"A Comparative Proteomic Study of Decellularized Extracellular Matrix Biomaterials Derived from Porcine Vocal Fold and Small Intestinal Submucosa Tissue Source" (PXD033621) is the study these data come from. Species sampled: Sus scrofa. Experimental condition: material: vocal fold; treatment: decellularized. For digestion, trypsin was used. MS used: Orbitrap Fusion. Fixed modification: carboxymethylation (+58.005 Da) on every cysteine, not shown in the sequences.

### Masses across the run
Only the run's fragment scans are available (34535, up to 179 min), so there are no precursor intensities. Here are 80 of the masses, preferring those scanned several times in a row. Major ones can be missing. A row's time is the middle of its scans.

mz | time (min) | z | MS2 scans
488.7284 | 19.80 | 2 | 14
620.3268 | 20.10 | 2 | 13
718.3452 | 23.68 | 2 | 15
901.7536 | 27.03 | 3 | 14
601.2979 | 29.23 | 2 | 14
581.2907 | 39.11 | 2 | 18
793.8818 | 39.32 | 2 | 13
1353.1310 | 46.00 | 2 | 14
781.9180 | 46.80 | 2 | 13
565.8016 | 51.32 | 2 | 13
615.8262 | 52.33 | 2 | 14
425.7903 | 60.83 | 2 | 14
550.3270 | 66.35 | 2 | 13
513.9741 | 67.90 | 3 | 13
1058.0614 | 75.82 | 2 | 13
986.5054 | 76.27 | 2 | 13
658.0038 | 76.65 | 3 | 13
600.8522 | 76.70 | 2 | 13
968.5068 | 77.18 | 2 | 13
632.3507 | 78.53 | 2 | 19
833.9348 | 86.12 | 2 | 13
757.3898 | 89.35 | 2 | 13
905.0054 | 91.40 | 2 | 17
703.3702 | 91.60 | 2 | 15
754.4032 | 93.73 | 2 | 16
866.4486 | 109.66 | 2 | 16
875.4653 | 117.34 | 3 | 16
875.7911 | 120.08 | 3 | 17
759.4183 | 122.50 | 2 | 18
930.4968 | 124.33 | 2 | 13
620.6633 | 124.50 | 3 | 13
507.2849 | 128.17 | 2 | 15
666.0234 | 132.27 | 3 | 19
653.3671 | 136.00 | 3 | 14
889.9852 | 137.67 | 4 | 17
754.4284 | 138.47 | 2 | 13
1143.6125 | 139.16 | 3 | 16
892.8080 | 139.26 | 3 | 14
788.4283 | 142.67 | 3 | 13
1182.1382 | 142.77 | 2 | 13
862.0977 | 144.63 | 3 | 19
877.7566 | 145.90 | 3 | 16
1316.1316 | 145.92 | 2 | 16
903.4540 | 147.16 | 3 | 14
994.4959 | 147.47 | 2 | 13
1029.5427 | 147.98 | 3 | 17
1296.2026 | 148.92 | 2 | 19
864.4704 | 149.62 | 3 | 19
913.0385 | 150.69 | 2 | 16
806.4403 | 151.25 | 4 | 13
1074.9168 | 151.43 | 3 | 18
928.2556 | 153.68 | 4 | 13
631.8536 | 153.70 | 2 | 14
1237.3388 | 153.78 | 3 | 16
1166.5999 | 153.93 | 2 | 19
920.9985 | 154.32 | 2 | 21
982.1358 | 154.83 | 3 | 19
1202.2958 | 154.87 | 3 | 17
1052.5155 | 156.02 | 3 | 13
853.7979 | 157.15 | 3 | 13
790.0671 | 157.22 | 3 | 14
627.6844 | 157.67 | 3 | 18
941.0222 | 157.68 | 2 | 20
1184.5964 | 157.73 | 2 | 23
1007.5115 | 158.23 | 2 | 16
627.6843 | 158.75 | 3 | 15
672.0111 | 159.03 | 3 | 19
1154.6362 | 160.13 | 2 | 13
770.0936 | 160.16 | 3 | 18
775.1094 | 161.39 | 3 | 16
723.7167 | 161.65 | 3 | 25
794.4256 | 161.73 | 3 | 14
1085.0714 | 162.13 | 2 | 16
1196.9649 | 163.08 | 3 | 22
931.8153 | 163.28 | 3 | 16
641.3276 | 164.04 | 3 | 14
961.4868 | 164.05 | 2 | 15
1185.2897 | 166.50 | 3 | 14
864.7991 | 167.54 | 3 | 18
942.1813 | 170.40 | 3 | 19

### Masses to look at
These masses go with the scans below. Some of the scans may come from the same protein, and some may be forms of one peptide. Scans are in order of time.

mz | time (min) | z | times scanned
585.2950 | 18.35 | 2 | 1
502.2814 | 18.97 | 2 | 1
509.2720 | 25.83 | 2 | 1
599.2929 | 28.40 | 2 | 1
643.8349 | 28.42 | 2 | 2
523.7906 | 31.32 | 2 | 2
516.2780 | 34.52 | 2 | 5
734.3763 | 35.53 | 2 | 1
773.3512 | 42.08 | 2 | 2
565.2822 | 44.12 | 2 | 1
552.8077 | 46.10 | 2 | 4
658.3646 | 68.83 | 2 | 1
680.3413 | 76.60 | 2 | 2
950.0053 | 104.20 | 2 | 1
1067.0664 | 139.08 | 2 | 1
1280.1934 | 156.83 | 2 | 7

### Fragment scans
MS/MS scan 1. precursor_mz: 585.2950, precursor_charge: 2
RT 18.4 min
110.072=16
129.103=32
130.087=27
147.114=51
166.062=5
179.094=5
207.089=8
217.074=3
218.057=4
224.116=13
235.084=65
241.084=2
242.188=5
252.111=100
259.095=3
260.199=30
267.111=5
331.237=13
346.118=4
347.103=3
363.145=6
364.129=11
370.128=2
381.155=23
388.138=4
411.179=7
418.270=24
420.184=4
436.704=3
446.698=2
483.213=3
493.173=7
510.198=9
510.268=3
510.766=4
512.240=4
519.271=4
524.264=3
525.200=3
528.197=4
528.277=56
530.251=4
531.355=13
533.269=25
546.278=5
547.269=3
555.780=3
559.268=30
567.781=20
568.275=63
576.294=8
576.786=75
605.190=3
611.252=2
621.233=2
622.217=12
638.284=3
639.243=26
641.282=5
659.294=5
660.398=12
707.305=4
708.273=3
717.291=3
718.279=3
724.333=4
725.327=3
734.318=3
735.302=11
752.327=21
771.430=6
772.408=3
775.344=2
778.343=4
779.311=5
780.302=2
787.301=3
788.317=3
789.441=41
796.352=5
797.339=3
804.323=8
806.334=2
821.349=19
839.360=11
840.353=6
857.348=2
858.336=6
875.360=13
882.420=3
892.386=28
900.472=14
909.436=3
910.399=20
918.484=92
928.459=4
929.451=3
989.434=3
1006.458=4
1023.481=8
Likeliest peptide: NHEEEISALK
Match confidence: confident
Competing matches: none found
Marked peaks: 252.111 -> b2, 918.484 -> y8, 576.786 -> parent-17^2+, 235.084 -> b2-17, 528.277 -> y9^2+, 147.114 -> y1, 789.441 -> y7, 129.103 -> y1-18, 260.199 -> y2, 892.386 -> b8-18, 130.087 -> y1-17, 639.243 -> b5, 418.270 -> y4, 381.155 -> b3, 752.327 -> b6, 910.399 -> b8, 821.349 -> b7-18, 110.072 -> imm H, 900.472 -> y8-18, 331.237 -> y3, 531.355 -> y5, 224.116 -> a2, 660.398 -> y6, 622.217 -> b5-17, 364.129 -> b3-17, 839.360 -> b7, 735.302 -> b6-17, 510.198 -> b4, 576.294 -> parent-18^2+, 1023.481 -> b9, 411.179 -> b7-18^2+, 493.173 -> b4-17, 363.145 -> b3-18, 771.430 -> y7-18, 267.111 -> internal-HE, 242.188 -> y2-18, 388.138 -> internal-EEE, 512.240 -> b9^2+, 1006.458 -> b9-17, 724.333 -> a6, 420.184 -> b7^2+, 519.271 -> y9-18^2+, 259.095 -> internal-EE, 772.408 -> y7-17, 525.200 -> internal-HEEE, 734.318 -> b6-18, 370.128 -> internal-EEE-18, 621.233 -> b5-18, 446.698 -> b8-18^2+, 241.084 -> internal-EE-18

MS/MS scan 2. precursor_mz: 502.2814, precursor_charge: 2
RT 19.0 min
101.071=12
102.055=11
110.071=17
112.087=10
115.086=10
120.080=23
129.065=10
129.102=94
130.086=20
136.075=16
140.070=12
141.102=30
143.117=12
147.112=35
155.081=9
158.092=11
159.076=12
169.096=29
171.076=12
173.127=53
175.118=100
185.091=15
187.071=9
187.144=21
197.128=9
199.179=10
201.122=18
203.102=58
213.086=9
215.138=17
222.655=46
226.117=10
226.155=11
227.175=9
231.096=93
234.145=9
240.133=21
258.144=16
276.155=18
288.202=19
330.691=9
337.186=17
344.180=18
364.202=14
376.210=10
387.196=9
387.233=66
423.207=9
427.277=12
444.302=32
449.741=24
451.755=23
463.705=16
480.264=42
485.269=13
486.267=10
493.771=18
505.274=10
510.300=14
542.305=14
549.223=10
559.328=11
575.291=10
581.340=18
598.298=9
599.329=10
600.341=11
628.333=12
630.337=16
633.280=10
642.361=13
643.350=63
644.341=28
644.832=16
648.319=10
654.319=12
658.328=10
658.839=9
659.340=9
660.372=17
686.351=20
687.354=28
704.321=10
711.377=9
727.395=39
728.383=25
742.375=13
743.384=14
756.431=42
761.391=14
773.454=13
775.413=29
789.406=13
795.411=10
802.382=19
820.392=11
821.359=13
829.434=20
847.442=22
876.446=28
Likeliest peptide: TEITDLRR
Match confidence: confident
Competing matches: none found
Marked peaks: 175.118 -> y1, 231.096 -> b2, 387.233 -> y6^2+, 643.350 -> y5-17, 203.102 -> a2, 756.431 -> y6-17, 444.302 -> y3, 451.755 -> y7^2+, 829.434 -> b7, 344.180 -> b3, 660.372 -> y5, 542.305 -> y4-17, 773.454 -> y6, 642.361 -> y5-18, 427.277 -> y3-17, 158.092 -> y1-17, 102.055 -> imm E, 559.328 -> y4, 112.087 -> imm R-17, 486.267 -> internal-TDLR, 213.086 -> b2-18, 330.691 -> y5^2+

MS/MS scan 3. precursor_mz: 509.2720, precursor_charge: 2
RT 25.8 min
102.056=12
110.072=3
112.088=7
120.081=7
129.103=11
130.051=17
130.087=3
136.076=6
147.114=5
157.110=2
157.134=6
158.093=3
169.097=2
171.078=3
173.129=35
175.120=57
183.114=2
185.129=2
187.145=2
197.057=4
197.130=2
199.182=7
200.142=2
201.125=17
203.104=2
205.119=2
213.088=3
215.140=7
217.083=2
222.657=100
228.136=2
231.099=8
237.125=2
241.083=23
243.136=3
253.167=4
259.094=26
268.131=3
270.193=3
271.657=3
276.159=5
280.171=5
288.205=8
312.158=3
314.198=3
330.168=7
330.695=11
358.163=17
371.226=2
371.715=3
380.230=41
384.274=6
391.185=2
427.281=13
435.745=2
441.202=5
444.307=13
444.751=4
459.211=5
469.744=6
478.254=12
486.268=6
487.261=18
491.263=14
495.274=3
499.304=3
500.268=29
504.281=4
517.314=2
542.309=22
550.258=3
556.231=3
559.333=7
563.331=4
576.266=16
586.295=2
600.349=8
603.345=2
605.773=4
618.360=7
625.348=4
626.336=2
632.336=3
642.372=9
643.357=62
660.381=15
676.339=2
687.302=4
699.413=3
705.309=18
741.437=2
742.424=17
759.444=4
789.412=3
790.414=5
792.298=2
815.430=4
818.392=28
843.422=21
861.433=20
Likeliest peptide: (+27.99)-TEVTDLRR
Match confidence: probable
Competing matches: none found
Marked peaks: 643.357 -> y5-17, 175.120 -> y1, 380.230 -> y6^2+, 173.129 -> internal-VT-28, 500.268 -> parent-18^2+, 259.094 -> b2, 241.083 -> b2-18, 542.309 -> y4-17, 843.422 -> b7, 130.051 -> b1, 201.125 -> internal-VT, 742.424 -> y6-17, 358.163 -> b3, 660.381 -> y5, 427.281 -> y3-17, 444.307 -> y3, 102.056 -> a1, 330.695 -> y5^2+, 642.372 -> y5-18, 231.099 -> a2, 559.333 -> y4, 330.168 -> a3, 112.088 -> imm R-17, 486.268 -> internal-TDLR, 280.171 -> y4^2+, 459.211 -> b4, 441.202 -> b4-18, 444.751 -> y7^2+, 759.444 -> y6, 815.430 -> a7, 314.198 -> y2-17, 158.093 -> y1-17, 371.715 -> y6-17^2+, 270.193 -> internal-LR, 271.657 -> y4-17^2+, 556.231 -> b5-18, 183.114 -> internal-VT-18, 371.226 -> y6-18^2+, 435.745 -> y7-18^2+, 217.083 -> internal-TD, 157.110 -> y1-18, 741.437 -> y6-18

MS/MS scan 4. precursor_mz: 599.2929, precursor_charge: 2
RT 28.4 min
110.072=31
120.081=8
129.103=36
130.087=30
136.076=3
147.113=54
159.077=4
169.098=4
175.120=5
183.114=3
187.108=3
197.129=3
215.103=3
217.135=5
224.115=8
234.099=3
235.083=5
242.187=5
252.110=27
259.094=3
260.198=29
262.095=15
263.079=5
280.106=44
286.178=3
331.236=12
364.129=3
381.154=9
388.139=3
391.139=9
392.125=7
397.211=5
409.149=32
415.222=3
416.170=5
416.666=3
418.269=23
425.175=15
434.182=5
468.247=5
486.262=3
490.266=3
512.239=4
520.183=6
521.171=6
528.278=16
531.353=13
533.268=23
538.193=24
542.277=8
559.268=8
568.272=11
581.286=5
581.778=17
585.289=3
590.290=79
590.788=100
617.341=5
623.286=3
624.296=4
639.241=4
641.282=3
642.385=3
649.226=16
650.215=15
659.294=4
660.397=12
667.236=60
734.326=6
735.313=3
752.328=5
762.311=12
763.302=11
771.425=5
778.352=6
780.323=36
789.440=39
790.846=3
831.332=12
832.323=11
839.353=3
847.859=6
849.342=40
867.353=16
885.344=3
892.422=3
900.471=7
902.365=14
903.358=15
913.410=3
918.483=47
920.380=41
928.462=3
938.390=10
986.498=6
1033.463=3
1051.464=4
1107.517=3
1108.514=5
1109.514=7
Compared with scan 1, the neutral mass is about 28.00 Da heavier. Shared peaks include scan 1's y2, y3, y4, y5, y6, y7, y8 and y9^2+. Shifted by that mass: scan 1's b2 to 280.106, b3 to 409.149, b4 to 538.193, b5 to 667.236, b6 to 780.323.
Likeliest peptide: (+27.99)-NHEEEISALK
Match confidence: probable
Competing matches: none found
Marked peaks: 590.788 -> parent-18^2+ 13C, 590.290 -> parent-18^2+, 667.236 -> b5, 147.113 -> y1, 918.483 -> y8, 280.106 -> b2, 920.380 -> b8-18, 849.342 -> b7-18, 789.440 -> y7, 780.323 -> b6, 129.103 -> y1-18, 409.149 -> b3, 110.072 -> imm H, 130.087 -> y1-17, 260.198 -> y2, 252.110 -> a2, 538.193 -> b4, 418.269 -> y4, 528.278 -> y9^2+, 867.353 -> b7, 649.226 -> b5-18, 262.095 -> b2-18, 650.215 -> b5-17, 425.175 -> b7-18^2+, 531.353 -> y5, 660.397 -> y6, 762.311 -> b6-18, 331.236 -> y3, 938.390 -> b8, 391.139 -> b3-18, 381.154 -> a3, 392.125 -> b3-17, 900.471 -> y8-18, 520.183 -> b4-18, 521.171 -> b4-17, 771.425 -> y7-18, 242.187 -> y2-18, 752.328 -> a6, 263.079 -> b2-17, 434.182 -> b7^2+, 639.241 -> a5, 159.077 -> internal-SA, 1033.463 -> b9-18, 839.353 -> a7, 388.139 -> internal-EEE, 259.094 -> internal-EE, 642.385 -> y6-18

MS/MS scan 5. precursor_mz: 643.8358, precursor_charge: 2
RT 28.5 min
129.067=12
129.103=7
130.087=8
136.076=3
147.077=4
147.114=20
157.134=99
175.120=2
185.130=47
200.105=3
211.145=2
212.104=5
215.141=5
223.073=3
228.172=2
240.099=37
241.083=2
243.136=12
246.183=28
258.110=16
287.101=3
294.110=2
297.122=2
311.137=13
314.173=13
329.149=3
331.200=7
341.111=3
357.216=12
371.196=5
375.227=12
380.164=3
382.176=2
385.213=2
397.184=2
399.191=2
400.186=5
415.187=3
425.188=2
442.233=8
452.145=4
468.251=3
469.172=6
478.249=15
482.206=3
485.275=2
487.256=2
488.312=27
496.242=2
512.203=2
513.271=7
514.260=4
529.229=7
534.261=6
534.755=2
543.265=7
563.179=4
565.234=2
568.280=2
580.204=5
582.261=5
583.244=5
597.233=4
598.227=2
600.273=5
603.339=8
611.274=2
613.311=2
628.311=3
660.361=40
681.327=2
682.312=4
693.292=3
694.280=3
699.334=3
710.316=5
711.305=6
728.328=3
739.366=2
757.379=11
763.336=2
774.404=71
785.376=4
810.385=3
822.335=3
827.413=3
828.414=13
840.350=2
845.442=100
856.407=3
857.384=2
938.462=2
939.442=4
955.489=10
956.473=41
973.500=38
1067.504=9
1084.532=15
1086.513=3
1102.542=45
Likeliest peptide: ALEQANGDLEVK
Match confidence: confident
Competing matches: none found
Marked peaks: 845.442 -> y8, 157.134 -> a2, 774.404 -> y7, 185.130 -> b2, 1102.542 -> y10, 956.473 -> y9-17, 660.361 -> y6, 973.500 -> y9, 240.099 -> internal-EQ-18, 246.183 -> y2, 488.312 -> y4, 147.114 -> y1, 258.110 -> internal-EQ, 1084.532 -> y10-18, 478.249 -> y9-18^2+, 311.137 -> internal-EQA-18, 828.414 -> y8-17, 314.173 -> b3, 243.136 -> internal-LE, 357.216 -> y3-18, 375.227 -> y3, 757.379 -> y7-17, 955.489 -> y9-18, 603.339 -> y5, 130.087 -> y1-17, 442.233 -> b4, 513.271 -> b5, 129.103 -> y1-18, 543.265 -> y10-17^2+, 215.141 -> internal-LE-28, 371.196 -> internal-LEQ, 400.186 -> internal-NGDL, 287.101 -> internal-NGD, 329.149 -> internal-EQA, 415.187 -> internal-GDLE, 200.105 -> internal-QA, 228.172 -> y2-18, 485.275 -> a5, 487.256 -> y9^2+, 496.242 -> b5-17

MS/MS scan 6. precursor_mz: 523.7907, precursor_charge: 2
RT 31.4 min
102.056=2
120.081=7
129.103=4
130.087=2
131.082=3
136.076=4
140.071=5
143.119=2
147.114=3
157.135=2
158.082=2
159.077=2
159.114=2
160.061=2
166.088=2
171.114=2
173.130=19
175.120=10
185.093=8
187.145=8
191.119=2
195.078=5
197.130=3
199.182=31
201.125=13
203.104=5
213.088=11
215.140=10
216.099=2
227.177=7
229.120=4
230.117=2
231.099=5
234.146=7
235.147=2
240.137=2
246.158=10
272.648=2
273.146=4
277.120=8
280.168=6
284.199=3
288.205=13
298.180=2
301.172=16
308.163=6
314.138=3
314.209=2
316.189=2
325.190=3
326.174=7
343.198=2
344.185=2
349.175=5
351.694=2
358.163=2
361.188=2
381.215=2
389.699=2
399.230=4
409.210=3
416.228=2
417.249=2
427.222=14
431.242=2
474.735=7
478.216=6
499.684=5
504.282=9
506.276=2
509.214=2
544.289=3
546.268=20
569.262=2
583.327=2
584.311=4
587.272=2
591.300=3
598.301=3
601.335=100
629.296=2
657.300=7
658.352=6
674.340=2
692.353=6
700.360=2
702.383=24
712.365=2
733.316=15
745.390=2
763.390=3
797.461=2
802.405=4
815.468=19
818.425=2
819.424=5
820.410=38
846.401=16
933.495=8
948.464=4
Likeliest peptide: ILGATIEN(+0.98)SK
Match confidence: confident
Competing matches: none found
Marked peaks: 820.410 -> y8, 199.182 -> a2, 933.495 -> y9, 234.146 -> y2, 227.177 -> b2, 478.216 -> y4, 692.353 -> y6, 349.175 -> y3, 129.103 -> y1-18, 802.405 -> y8-18, 591.300 -> y5, 284.199 -> b3, 147.114 -> y1, 763.390 -> y7, 130.087 -> y1-17, 102.056 -> imm E, 235.147 -> y2 13C, 674.340 -> y6-18

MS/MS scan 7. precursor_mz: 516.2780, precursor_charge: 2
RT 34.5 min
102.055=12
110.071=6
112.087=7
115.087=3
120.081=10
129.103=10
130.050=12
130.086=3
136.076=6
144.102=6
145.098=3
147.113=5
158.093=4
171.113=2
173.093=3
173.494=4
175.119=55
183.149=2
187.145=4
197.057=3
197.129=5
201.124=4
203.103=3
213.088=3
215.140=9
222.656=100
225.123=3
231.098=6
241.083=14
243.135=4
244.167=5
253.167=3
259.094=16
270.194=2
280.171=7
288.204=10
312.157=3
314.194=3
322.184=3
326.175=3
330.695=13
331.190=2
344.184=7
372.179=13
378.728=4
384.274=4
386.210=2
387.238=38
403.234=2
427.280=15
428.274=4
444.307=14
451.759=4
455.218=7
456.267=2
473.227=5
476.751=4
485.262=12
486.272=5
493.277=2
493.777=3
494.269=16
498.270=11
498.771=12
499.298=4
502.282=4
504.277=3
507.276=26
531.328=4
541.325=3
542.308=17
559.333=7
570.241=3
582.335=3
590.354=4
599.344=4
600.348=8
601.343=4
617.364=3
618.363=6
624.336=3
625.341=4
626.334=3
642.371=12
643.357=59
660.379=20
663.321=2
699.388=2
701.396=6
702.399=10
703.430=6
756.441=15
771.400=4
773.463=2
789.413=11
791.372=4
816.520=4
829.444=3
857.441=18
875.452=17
Against scan 2, this peptide measures about 27.99 Da heavier. The peaks in common include scan 2's y1, y3, y4, y5, y5^2+, y6, y6^2+ and y7^2+. Shifted by that mass: that scan's b2 to 259.094, b3 to 372.179, b7 to 857.441.
Likeliest peptide: (+27.99)-TEITDLRR
Match confidence: probable
Competing matches: none found
Marked peaks: 643.357 -> y5-17, 175.119 -> y1, 387.238 -> y6^2+, 507.276 -> parent-18^2+, 660.379 -> y5, 857.441 -> b7, 542.308 -> y4-17, 259.094 -> b2, 427.280 -> y3-17, 756.441 -> y6-17, 444.307 -> y3, 241.083 -> b2-18, 372.179 -> b3, 330.695 -> y5^2+, 642.371 -> y5-18, 102.055 -> a1, 130.050 -> b1, 215.140 -> internal-IT, 280.171 -> y4^2+, 344.184 -> a3, 112.087 -> imm R-17, 559.333 -> y4, 455.218 -> b4-18, 231.098 -> a2, 197.129 -> internal-IT-18, 473.227 -> b4, 486.272 -> internal-TDLR, 243.135 -> internal-EI, 187.145 -> internal-IT-28, 378.728 -> y6-17^2+, 158.093 -> y1-17, 451.759 -> y7^2+, 570.241 -> b5-18, 314.194 -> y2-17, 829.444 -> a7, 541.325 -> y4-18, 322.184 -> y5-17^2+, 225.123 -> internal-EI-18, 270.194 -> internal-LR, 773.463 -> y6

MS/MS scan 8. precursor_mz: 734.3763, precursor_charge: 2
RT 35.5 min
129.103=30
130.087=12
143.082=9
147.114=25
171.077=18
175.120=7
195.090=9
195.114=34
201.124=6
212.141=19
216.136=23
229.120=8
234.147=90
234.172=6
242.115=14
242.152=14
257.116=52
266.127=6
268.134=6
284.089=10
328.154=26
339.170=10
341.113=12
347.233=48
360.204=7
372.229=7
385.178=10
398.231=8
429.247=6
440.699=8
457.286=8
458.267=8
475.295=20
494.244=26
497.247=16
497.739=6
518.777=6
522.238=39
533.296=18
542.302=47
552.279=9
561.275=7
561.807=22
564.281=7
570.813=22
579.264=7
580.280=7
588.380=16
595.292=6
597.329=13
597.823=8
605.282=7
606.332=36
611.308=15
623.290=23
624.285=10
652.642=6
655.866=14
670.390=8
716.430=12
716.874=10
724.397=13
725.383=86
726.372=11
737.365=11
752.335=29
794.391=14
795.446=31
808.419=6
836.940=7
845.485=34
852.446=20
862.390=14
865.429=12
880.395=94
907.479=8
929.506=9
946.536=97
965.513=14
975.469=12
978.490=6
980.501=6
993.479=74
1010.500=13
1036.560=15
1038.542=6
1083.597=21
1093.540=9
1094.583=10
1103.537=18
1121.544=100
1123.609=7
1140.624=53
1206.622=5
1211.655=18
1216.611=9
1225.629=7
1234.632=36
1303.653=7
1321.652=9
Likeliest peptide: (+27.99)-EVAGHTEQLQISK
Match confidence: probable
Competing matches: none found
Marked peaks: 1121.544 -> b10, 946.536 -> y8, 880.395 -> b8, 234.147 -> y2, 725.383 -> parent-18^2+, 993.479 -> b9, 1140.624 -> y10, 257.116 -> b2, 347.233 -> y3, 542.302 -> y9^2+, 522.238 -> b5, 606.332 -> y11^2+, 1234.632 -> b11, 845.485 -> y7, 129.103 -> y1-18, 752.335 -> b7, 328.154 -> b3, 494.244 -> a5, 147.114 -> y1, 623.290 -> b6, 216.136 -> y2-18, 570.813 -> y10^2+, 561.807 -> y10-18^2+, 1083.597 -> y9, 475.295 -> y4, 1103.537 -> b10-18, 1211.655 -> y11, 533.296 -> y9-18^2+, 588.380 -> y5, 497.247 -> b9^2+, 862.390 -> b8-18, 242.152 -> internal-QL, 655.866 -> y12^2+, 597.329 -> y11-18^2+, 130.087 -> y1-17, 975.469 -> b9-18, 385.178 -> b4, 1321.652 -> b12, 195.090 -> internal-GH, 1093.540 -> a10, 929.506 -> y8-17, 1216.611 -> b11-18, 597.823 -> y11-17^2+, 229.120 -> a2, 458.267 -> y4-17, 440.699 -> b8^2+, 457.286 -> y4-18, 605.282 -> b6-18, 1303.653 -> b12-18, 561.275 -> b10^2+, 595.292 -> a6, 266.127 -> internal-AGH, 201.124 -> internal-IS, 1206.622 -> a11

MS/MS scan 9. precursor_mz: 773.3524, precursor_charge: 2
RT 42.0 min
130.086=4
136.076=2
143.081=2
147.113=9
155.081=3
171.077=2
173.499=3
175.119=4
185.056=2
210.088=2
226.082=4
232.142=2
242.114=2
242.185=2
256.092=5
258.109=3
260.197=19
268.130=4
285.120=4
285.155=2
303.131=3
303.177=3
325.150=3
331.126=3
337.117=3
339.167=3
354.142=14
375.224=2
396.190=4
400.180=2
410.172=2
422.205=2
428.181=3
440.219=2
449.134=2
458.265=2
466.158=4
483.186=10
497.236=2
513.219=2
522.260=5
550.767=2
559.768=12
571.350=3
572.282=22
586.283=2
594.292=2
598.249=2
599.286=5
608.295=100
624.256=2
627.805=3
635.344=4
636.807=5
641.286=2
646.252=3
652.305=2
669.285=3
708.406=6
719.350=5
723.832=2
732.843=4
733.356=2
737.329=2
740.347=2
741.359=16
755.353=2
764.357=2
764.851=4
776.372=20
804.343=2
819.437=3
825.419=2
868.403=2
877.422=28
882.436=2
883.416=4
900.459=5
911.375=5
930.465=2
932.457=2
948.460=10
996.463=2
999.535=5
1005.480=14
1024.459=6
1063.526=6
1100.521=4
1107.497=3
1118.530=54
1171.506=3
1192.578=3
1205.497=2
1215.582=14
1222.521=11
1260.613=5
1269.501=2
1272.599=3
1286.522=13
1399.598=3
Likeliest peptide: (-17.03)-QNQEYQHLM(+15.99)DIK
Match confidence: confident
Competing matches: none found
Marked peaks: 260.197 -> y2, 741.359 -> parent-64^2+, 354.142 -> b3, 1286.522 -> b10, 1222.521 -> b10-64, 483.186 -> b4, 147.113 -> y1, 1024.459 -> b8, 708.406 -> y6-64, 1063.526 -> y8, 911.375 -> b7, 999.535 -> y8-64, 522.260 -> y4, 900.459 -> y7, 130.086 -> y1-17, 466.158 -> b4-17, 635.344 -> y5, 764.851 -> parent-17^2+, 226.082 -> b2, 1192.578 -> y9, 1399.598 -> b11, 1171.506 -> b9, 337.117 -> b3-17, 646.252 -> b5, 571.350 -> y5-64, 1269.501 -> b10-17, 375.224 -> y3, 458.265 -> y4-64, 652.305 -> y10-17^2+, 764.357 -> parent-18^2+, 242.185 -> y2-18, 136.076 -> imm Y, 882.436 -> y7-18

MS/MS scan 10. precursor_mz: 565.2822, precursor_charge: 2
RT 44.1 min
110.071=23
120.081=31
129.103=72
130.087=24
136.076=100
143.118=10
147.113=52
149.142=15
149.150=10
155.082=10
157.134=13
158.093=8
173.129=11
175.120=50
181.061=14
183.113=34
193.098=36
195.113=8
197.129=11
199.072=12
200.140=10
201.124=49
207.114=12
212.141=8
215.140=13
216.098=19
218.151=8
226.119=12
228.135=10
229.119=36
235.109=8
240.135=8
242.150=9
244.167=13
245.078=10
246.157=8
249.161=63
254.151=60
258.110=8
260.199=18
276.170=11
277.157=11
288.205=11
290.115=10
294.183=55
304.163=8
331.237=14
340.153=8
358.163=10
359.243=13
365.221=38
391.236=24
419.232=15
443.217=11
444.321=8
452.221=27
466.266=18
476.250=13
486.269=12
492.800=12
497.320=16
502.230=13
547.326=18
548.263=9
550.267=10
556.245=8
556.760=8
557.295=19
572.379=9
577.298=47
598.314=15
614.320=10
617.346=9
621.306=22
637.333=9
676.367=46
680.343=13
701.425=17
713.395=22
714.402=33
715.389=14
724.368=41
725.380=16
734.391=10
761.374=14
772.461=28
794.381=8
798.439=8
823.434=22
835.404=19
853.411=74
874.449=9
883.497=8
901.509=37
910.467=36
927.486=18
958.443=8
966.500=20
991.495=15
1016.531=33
Likeliest peptide: YLESYDAIR
Match confidence: confident
Competing matches: none found
Marked peaks: 136.076 -> imm Y, 853.411 -> y7, 249.161 -> a2, 175.120 -> y1, 724.368 -> y6, 966.500 -> y8, 835.404 -> y7-18, 359.243 -> y3, 277.157 -> b2, 288.205 -> y2, 637.333 -> y5, 158.093 -> y1-17
Probably co-isolated: SQEDLKEQLAM(+15.99)VER, 3+, precursor 564.61. Ions: 216.098 -> b2, 304.163 -> y2, 550.267 -> y4, 621.306 -> y5, 734.391 -> y6, 991.495 -> y8

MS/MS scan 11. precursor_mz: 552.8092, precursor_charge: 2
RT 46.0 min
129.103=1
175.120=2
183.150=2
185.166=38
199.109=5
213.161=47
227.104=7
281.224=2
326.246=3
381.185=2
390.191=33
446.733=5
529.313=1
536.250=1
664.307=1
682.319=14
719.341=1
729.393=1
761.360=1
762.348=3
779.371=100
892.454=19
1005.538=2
Likeliest peptide: VLLPEYGGTR
Match confidence: confident
Competing matches: none found
Marked peaks: 779.371 -> y7, 213.161 -> b2, 185.166 -> a2, 390.191 -> y7^2+, 892.454 -> y8, 682.319 -> y6, 227.104 -> internal-PE, 199.109 -> internal-PE-28, 446.733 -> y8^2+, 762.348 -> y7-17, 326.246 -> b3, 175.120 -> y1, 1005.538 -> y9, 381.185 -> y7-18^2+, 761.360 -> y7-18, 664.307 -> y6-18, 536.250 -> y5-17

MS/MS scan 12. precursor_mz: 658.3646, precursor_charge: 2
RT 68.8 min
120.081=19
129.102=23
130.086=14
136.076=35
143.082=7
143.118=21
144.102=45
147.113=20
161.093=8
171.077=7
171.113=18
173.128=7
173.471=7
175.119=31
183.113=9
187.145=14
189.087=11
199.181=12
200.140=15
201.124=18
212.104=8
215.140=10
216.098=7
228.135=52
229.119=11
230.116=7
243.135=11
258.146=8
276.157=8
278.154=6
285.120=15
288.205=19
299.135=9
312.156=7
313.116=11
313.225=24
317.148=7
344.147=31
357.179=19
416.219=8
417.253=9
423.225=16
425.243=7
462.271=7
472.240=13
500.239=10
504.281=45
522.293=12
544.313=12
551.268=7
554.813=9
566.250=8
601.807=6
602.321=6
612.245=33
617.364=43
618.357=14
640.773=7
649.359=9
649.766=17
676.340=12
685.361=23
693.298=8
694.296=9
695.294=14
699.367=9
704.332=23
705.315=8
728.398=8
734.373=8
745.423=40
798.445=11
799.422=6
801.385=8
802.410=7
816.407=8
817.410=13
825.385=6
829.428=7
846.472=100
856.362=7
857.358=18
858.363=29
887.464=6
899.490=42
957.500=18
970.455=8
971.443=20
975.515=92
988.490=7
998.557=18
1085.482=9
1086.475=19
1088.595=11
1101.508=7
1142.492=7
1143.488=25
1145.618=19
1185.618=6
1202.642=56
Likeliest peptide: IGGLETQLSELR
Match confidence: confident
Competing matches: none found
Marked peaks: 846.472 -> y7, 975.515 -> y8, 1202.642 -> y11, 228.135 -> b3, 504.281 -> y4, 617.364 -> y5, 899.490 -> b9, 745.423 -> y6, 175.119 -> y1, 143.118 -> a2, 1145.618 -> y10, 288.205 -> y2, 357.179 -> internal-GGLE, 957.500 -> y8-18, 201.124 -> internal-LS, 171.113 -> b2, 200.140 -> a3, 472.240 -> internal-LETQ, 1088.595 -> y9, 243.135 -> internal-LE, 215.140 -> internal-LE-28, 649.359 -> parent-18^2+, 183.113 -> internal-LS-18, 699.367 -> b7, 417.253 -> y3, 728.398 -> y6-17, 212.104 -> internal-TQ-18, 230.116 -> internal-TQ, 173.128 -> internal-LS-28, 1185.618 -> y11-17

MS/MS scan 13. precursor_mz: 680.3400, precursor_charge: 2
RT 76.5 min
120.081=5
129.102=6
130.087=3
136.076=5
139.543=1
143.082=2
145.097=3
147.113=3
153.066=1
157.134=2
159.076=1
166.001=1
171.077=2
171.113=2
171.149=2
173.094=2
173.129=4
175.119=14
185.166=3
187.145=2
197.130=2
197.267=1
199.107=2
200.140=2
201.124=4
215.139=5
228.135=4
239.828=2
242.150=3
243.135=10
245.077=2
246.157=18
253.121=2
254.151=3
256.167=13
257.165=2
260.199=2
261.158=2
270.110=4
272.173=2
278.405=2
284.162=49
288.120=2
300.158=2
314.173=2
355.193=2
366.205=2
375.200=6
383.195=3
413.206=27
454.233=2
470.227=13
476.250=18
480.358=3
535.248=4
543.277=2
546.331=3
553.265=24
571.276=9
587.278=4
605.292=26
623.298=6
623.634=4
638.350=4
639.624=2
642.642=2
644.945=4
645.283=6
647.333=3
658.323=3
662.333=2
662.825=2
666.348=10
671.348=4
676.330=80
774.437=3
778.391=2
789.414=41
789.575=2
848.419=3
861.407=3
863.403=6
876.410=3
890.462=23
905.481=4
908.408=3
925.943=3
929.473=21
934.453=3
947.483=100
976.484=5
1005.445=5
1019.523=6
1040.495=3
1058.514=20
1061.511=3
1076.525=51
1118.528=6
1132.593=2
Likeliest peptide: (+27.99)-AALEGTLAETEAR
Match confidence: probable
Competing matches: none found
Marked peaks: 947.483 -> y9, 676.330 -> y6, 1076.525 -> y10, 284.162 -> b3, 789.414 -> y7, 413.206 -> b4, 605.292 -> y5, 553.265 -> b6-18, 890.462 -> y8, 929.473 -> y9-18, 1058.514 -> y10-18, 246.157 -> y2, 476.250 -> y4, 175.119 -> y1, 256.167 -> a3, 470.227 -> b5, 243.135 -> internal-LE, 666.348 -> b7-18, 571.276 -> b6, 375.200 -> y3, 215.139 -> internal-TL, 587.278 -> y5-18, 270.110 -> internal-EGT-18, 658.323 -> y6-18, 300.158 -> internal-LEG, 314.173 -> internal-ALE, 288.120 -> internal-EGT, 171.077 -> b2, 543.277 -> a6, 197.130 -> internal-TL-18, 187.145 -> internal-TL-28, 143.082 -> a2, 159.076 -> internal-GT, 153.066 -> b2-18

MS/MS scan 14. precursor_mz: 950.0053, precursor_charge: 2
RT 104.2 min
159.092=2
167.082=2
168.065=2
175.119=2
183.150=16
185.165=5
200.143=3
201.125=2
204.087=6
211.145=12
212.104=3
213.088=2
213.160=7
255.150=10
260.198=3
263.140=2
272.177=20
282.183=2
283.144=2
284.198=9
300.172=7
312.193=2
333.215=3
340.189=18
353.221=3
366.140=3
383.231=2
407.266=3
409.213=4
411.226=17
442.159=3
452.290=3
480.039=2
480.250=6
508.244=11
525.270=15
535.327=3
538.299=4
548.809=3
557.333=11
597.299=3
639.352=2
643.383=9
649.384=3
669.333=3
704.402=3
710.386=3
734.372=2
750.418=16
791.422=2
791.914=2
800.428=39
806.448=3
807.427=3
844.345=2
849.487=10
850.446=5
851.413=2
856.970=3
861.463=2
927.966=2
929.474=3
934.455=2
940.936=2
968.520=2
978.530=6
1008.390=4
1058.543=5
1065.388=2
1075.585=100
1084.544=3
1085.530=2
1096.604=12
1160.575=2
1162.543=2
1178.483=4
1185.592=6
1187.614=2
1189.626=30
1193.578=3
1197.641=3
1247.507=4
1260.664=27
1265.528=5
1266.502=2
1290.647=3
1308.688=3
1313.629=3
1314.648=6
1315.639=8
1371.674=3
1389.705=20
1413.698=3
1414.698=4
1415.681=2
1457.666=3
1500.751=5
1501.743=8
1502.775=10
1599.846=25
Likeliest peptide: WLPLEANPEVTNQFLK
Match confidence: confident
Competing matches: none found
Marked peaks: 1075.585 -> y9, 800.428 -> y14^2+, 1189.626 -> y10, 1260.664 -> y11, 1599.846 -> y14, 1389.705 -> y12, 272.177 -> a2, 340.189 -> internal-PLE, 411.226 -> internal-PLEA, 750.418 -> y6, 183.150 -> internal-LP-28, 525.270 -> internal-PLEAN, 211.145 -> internal-LP, 849.487 -> y7, 300.172 -> b2, 978.530 -> y8, 538.299 -> y9^2+, 407.266 -> y3, 856.970 -> y15^2+, 260.198 -> y2, 710.386 -> b6, 212.104 -> internal-NP, 535.327 -> y4, 159.092 -> imm W, 791.914 -> y14-17^2+, 791.422 -> y14-18^2+, 639.352 -> b5, 201.125 -> internal-VT

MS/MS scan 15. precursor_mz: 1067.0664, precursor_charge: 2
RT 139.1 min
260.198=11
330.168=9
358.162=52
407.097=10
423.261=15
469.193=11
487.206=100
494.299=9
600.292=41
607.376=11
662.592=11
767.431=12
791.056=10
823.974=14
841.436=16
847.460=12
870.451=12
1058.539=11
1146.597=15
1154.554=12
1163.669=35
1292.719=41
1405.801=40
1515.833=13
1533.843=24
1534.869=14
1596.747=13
Likeliest peptide: (+27.99)-TDLELQIEGLKEELAYLK
Match confidence: probable
Competing matches: none found
Marked peaks: 487.206 -> b4, 358.162 -> b3, 1292.719 -> y11, 600.292 -> b5, 1405.801 -> y12, 1163.669 -> y10, 1533.843 -> y13, 841.436 -> b7, 423.261 -> y3, 823.974 -> y14^2+, 1515.833 -> y13-18, 847.460 -> y7-18, 767.431 -> y13^2+, 260.198 -> y2, 469.193 -> b4-18, 494.299 -> y4, 330.168 -> a3

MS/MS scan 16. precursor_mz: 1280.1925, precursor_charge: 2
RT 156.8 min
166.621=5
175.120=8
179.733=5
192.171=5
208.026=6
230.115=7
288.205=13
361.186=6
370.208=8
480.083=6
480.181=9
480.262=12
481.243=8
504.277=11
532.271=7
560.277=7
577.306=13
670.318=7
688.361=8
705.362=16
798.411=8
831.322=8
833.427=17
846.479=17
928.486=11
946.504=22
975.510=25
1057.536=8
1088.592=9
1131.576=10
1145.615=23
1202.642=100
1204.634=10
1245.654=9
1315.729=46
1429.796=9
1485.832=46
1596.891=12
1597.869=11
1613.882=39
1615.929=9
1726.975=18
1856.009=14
Against scan 12, the neutral mass is about 1243.66 Da heavier. Recurring here: scan 12's y1, y2, y4, y7, y8, y9, y10 and y11.
Likeliest peptide: YATQLQQIQGLIGGLETQLSELR
Match confidence: confident
Competing matches: none found
Marked peaks: 1202.642 -> y11, 1315.729 -> y12, 1485.832 -> y14, 1613.882 -> y15, 975.510 -> y8, 1145.615 -> y10, 946.504 -> b8, 1726.975 -> y16, 833.427 -> b7, 846.479 -> y7, 705.362 -> b6, 288.205 -> y2, 577.306 -> b5, 504.277 -> y4, 928.486 -> b8-18, 1131.576 -> b10, 1088.592 -> y9, 1057.536 -> b9-17, 370.208 -> internal-QLQ, 175.120 -> y1, 560.277 -> b5-17, 230.115 -> internal-TQ

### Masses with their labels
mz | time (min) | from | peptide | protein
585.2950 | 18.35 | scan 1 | NHEEEISALK | KRT15 (or a close relative)
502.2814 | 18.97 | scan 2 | TEITDLRR | a variant or close relative of KRT15
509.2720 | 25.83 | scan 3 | (+27.99)-TEVTDLRR | KRT15 (or a close relative)
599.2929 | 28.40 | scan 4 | (+27.99)-NHEEEISALK | KRT15 (or a close relative)
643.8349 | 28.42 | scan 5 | ALEQANGDLEVK | KRT15 (or a close relative)
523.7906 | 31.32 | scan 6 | ILGATIEN(+0.98)SK | KRT15 (or a close relative)
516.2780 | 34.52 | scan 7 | (+27.99)-TEITDLRR | a variant or close relative of KRT15
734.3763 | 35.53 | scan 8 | (+27.99)-EVAGHTEQLQISK | KRT15 (or a close relative)
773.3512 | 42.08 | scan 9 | (-17.03)-QNQEYQHLM(+15.99)DIK | KRT15 (or a close relative)
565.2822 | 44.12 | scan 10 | YLESYDAIR | Ubiquitin carboxyl-terminal hydrolase (A0A8D0MT67)
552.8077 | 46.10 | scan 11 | VLLPEYGGTR | a variant or close relative of HSPE1
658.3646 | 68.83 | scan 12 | IGGLETQLSELR | a variant or close relative of KRT15
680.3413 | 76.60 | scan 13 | (+27.99)-AALEGTLAETEAR | KRT15 (or a close relative)
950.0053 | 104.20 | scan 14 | WLPLEANPEVTNQFLK | Ubiquitin carboxyl-terminal hydrolase (A0A8D0MT67)
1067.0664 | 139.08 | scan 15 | (+27.99)-TDLELQIEGLKEELAYLK | KRT15 (or a close relative)
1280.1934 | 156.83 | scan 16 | YATQLQQIQGLIGGLETQLSELR | a variant or close relative of KRT15

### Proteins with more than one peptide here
- Scans 1, 2, 3, 4, 5, 6, 7, 8, 9, 12, 13, 15 and 16: 11 peptides of Keratin, type I cytoskeletal 19 (KRT15, A0A8D1UZC1) or of its close relatives.
- Scans 10 and 14: 2 peptides of Ubiquitin carboxyl-terminal hydrolase (A0A8D0MT67). These scans cover residues 6-21 and 137-145 of its 214 residues.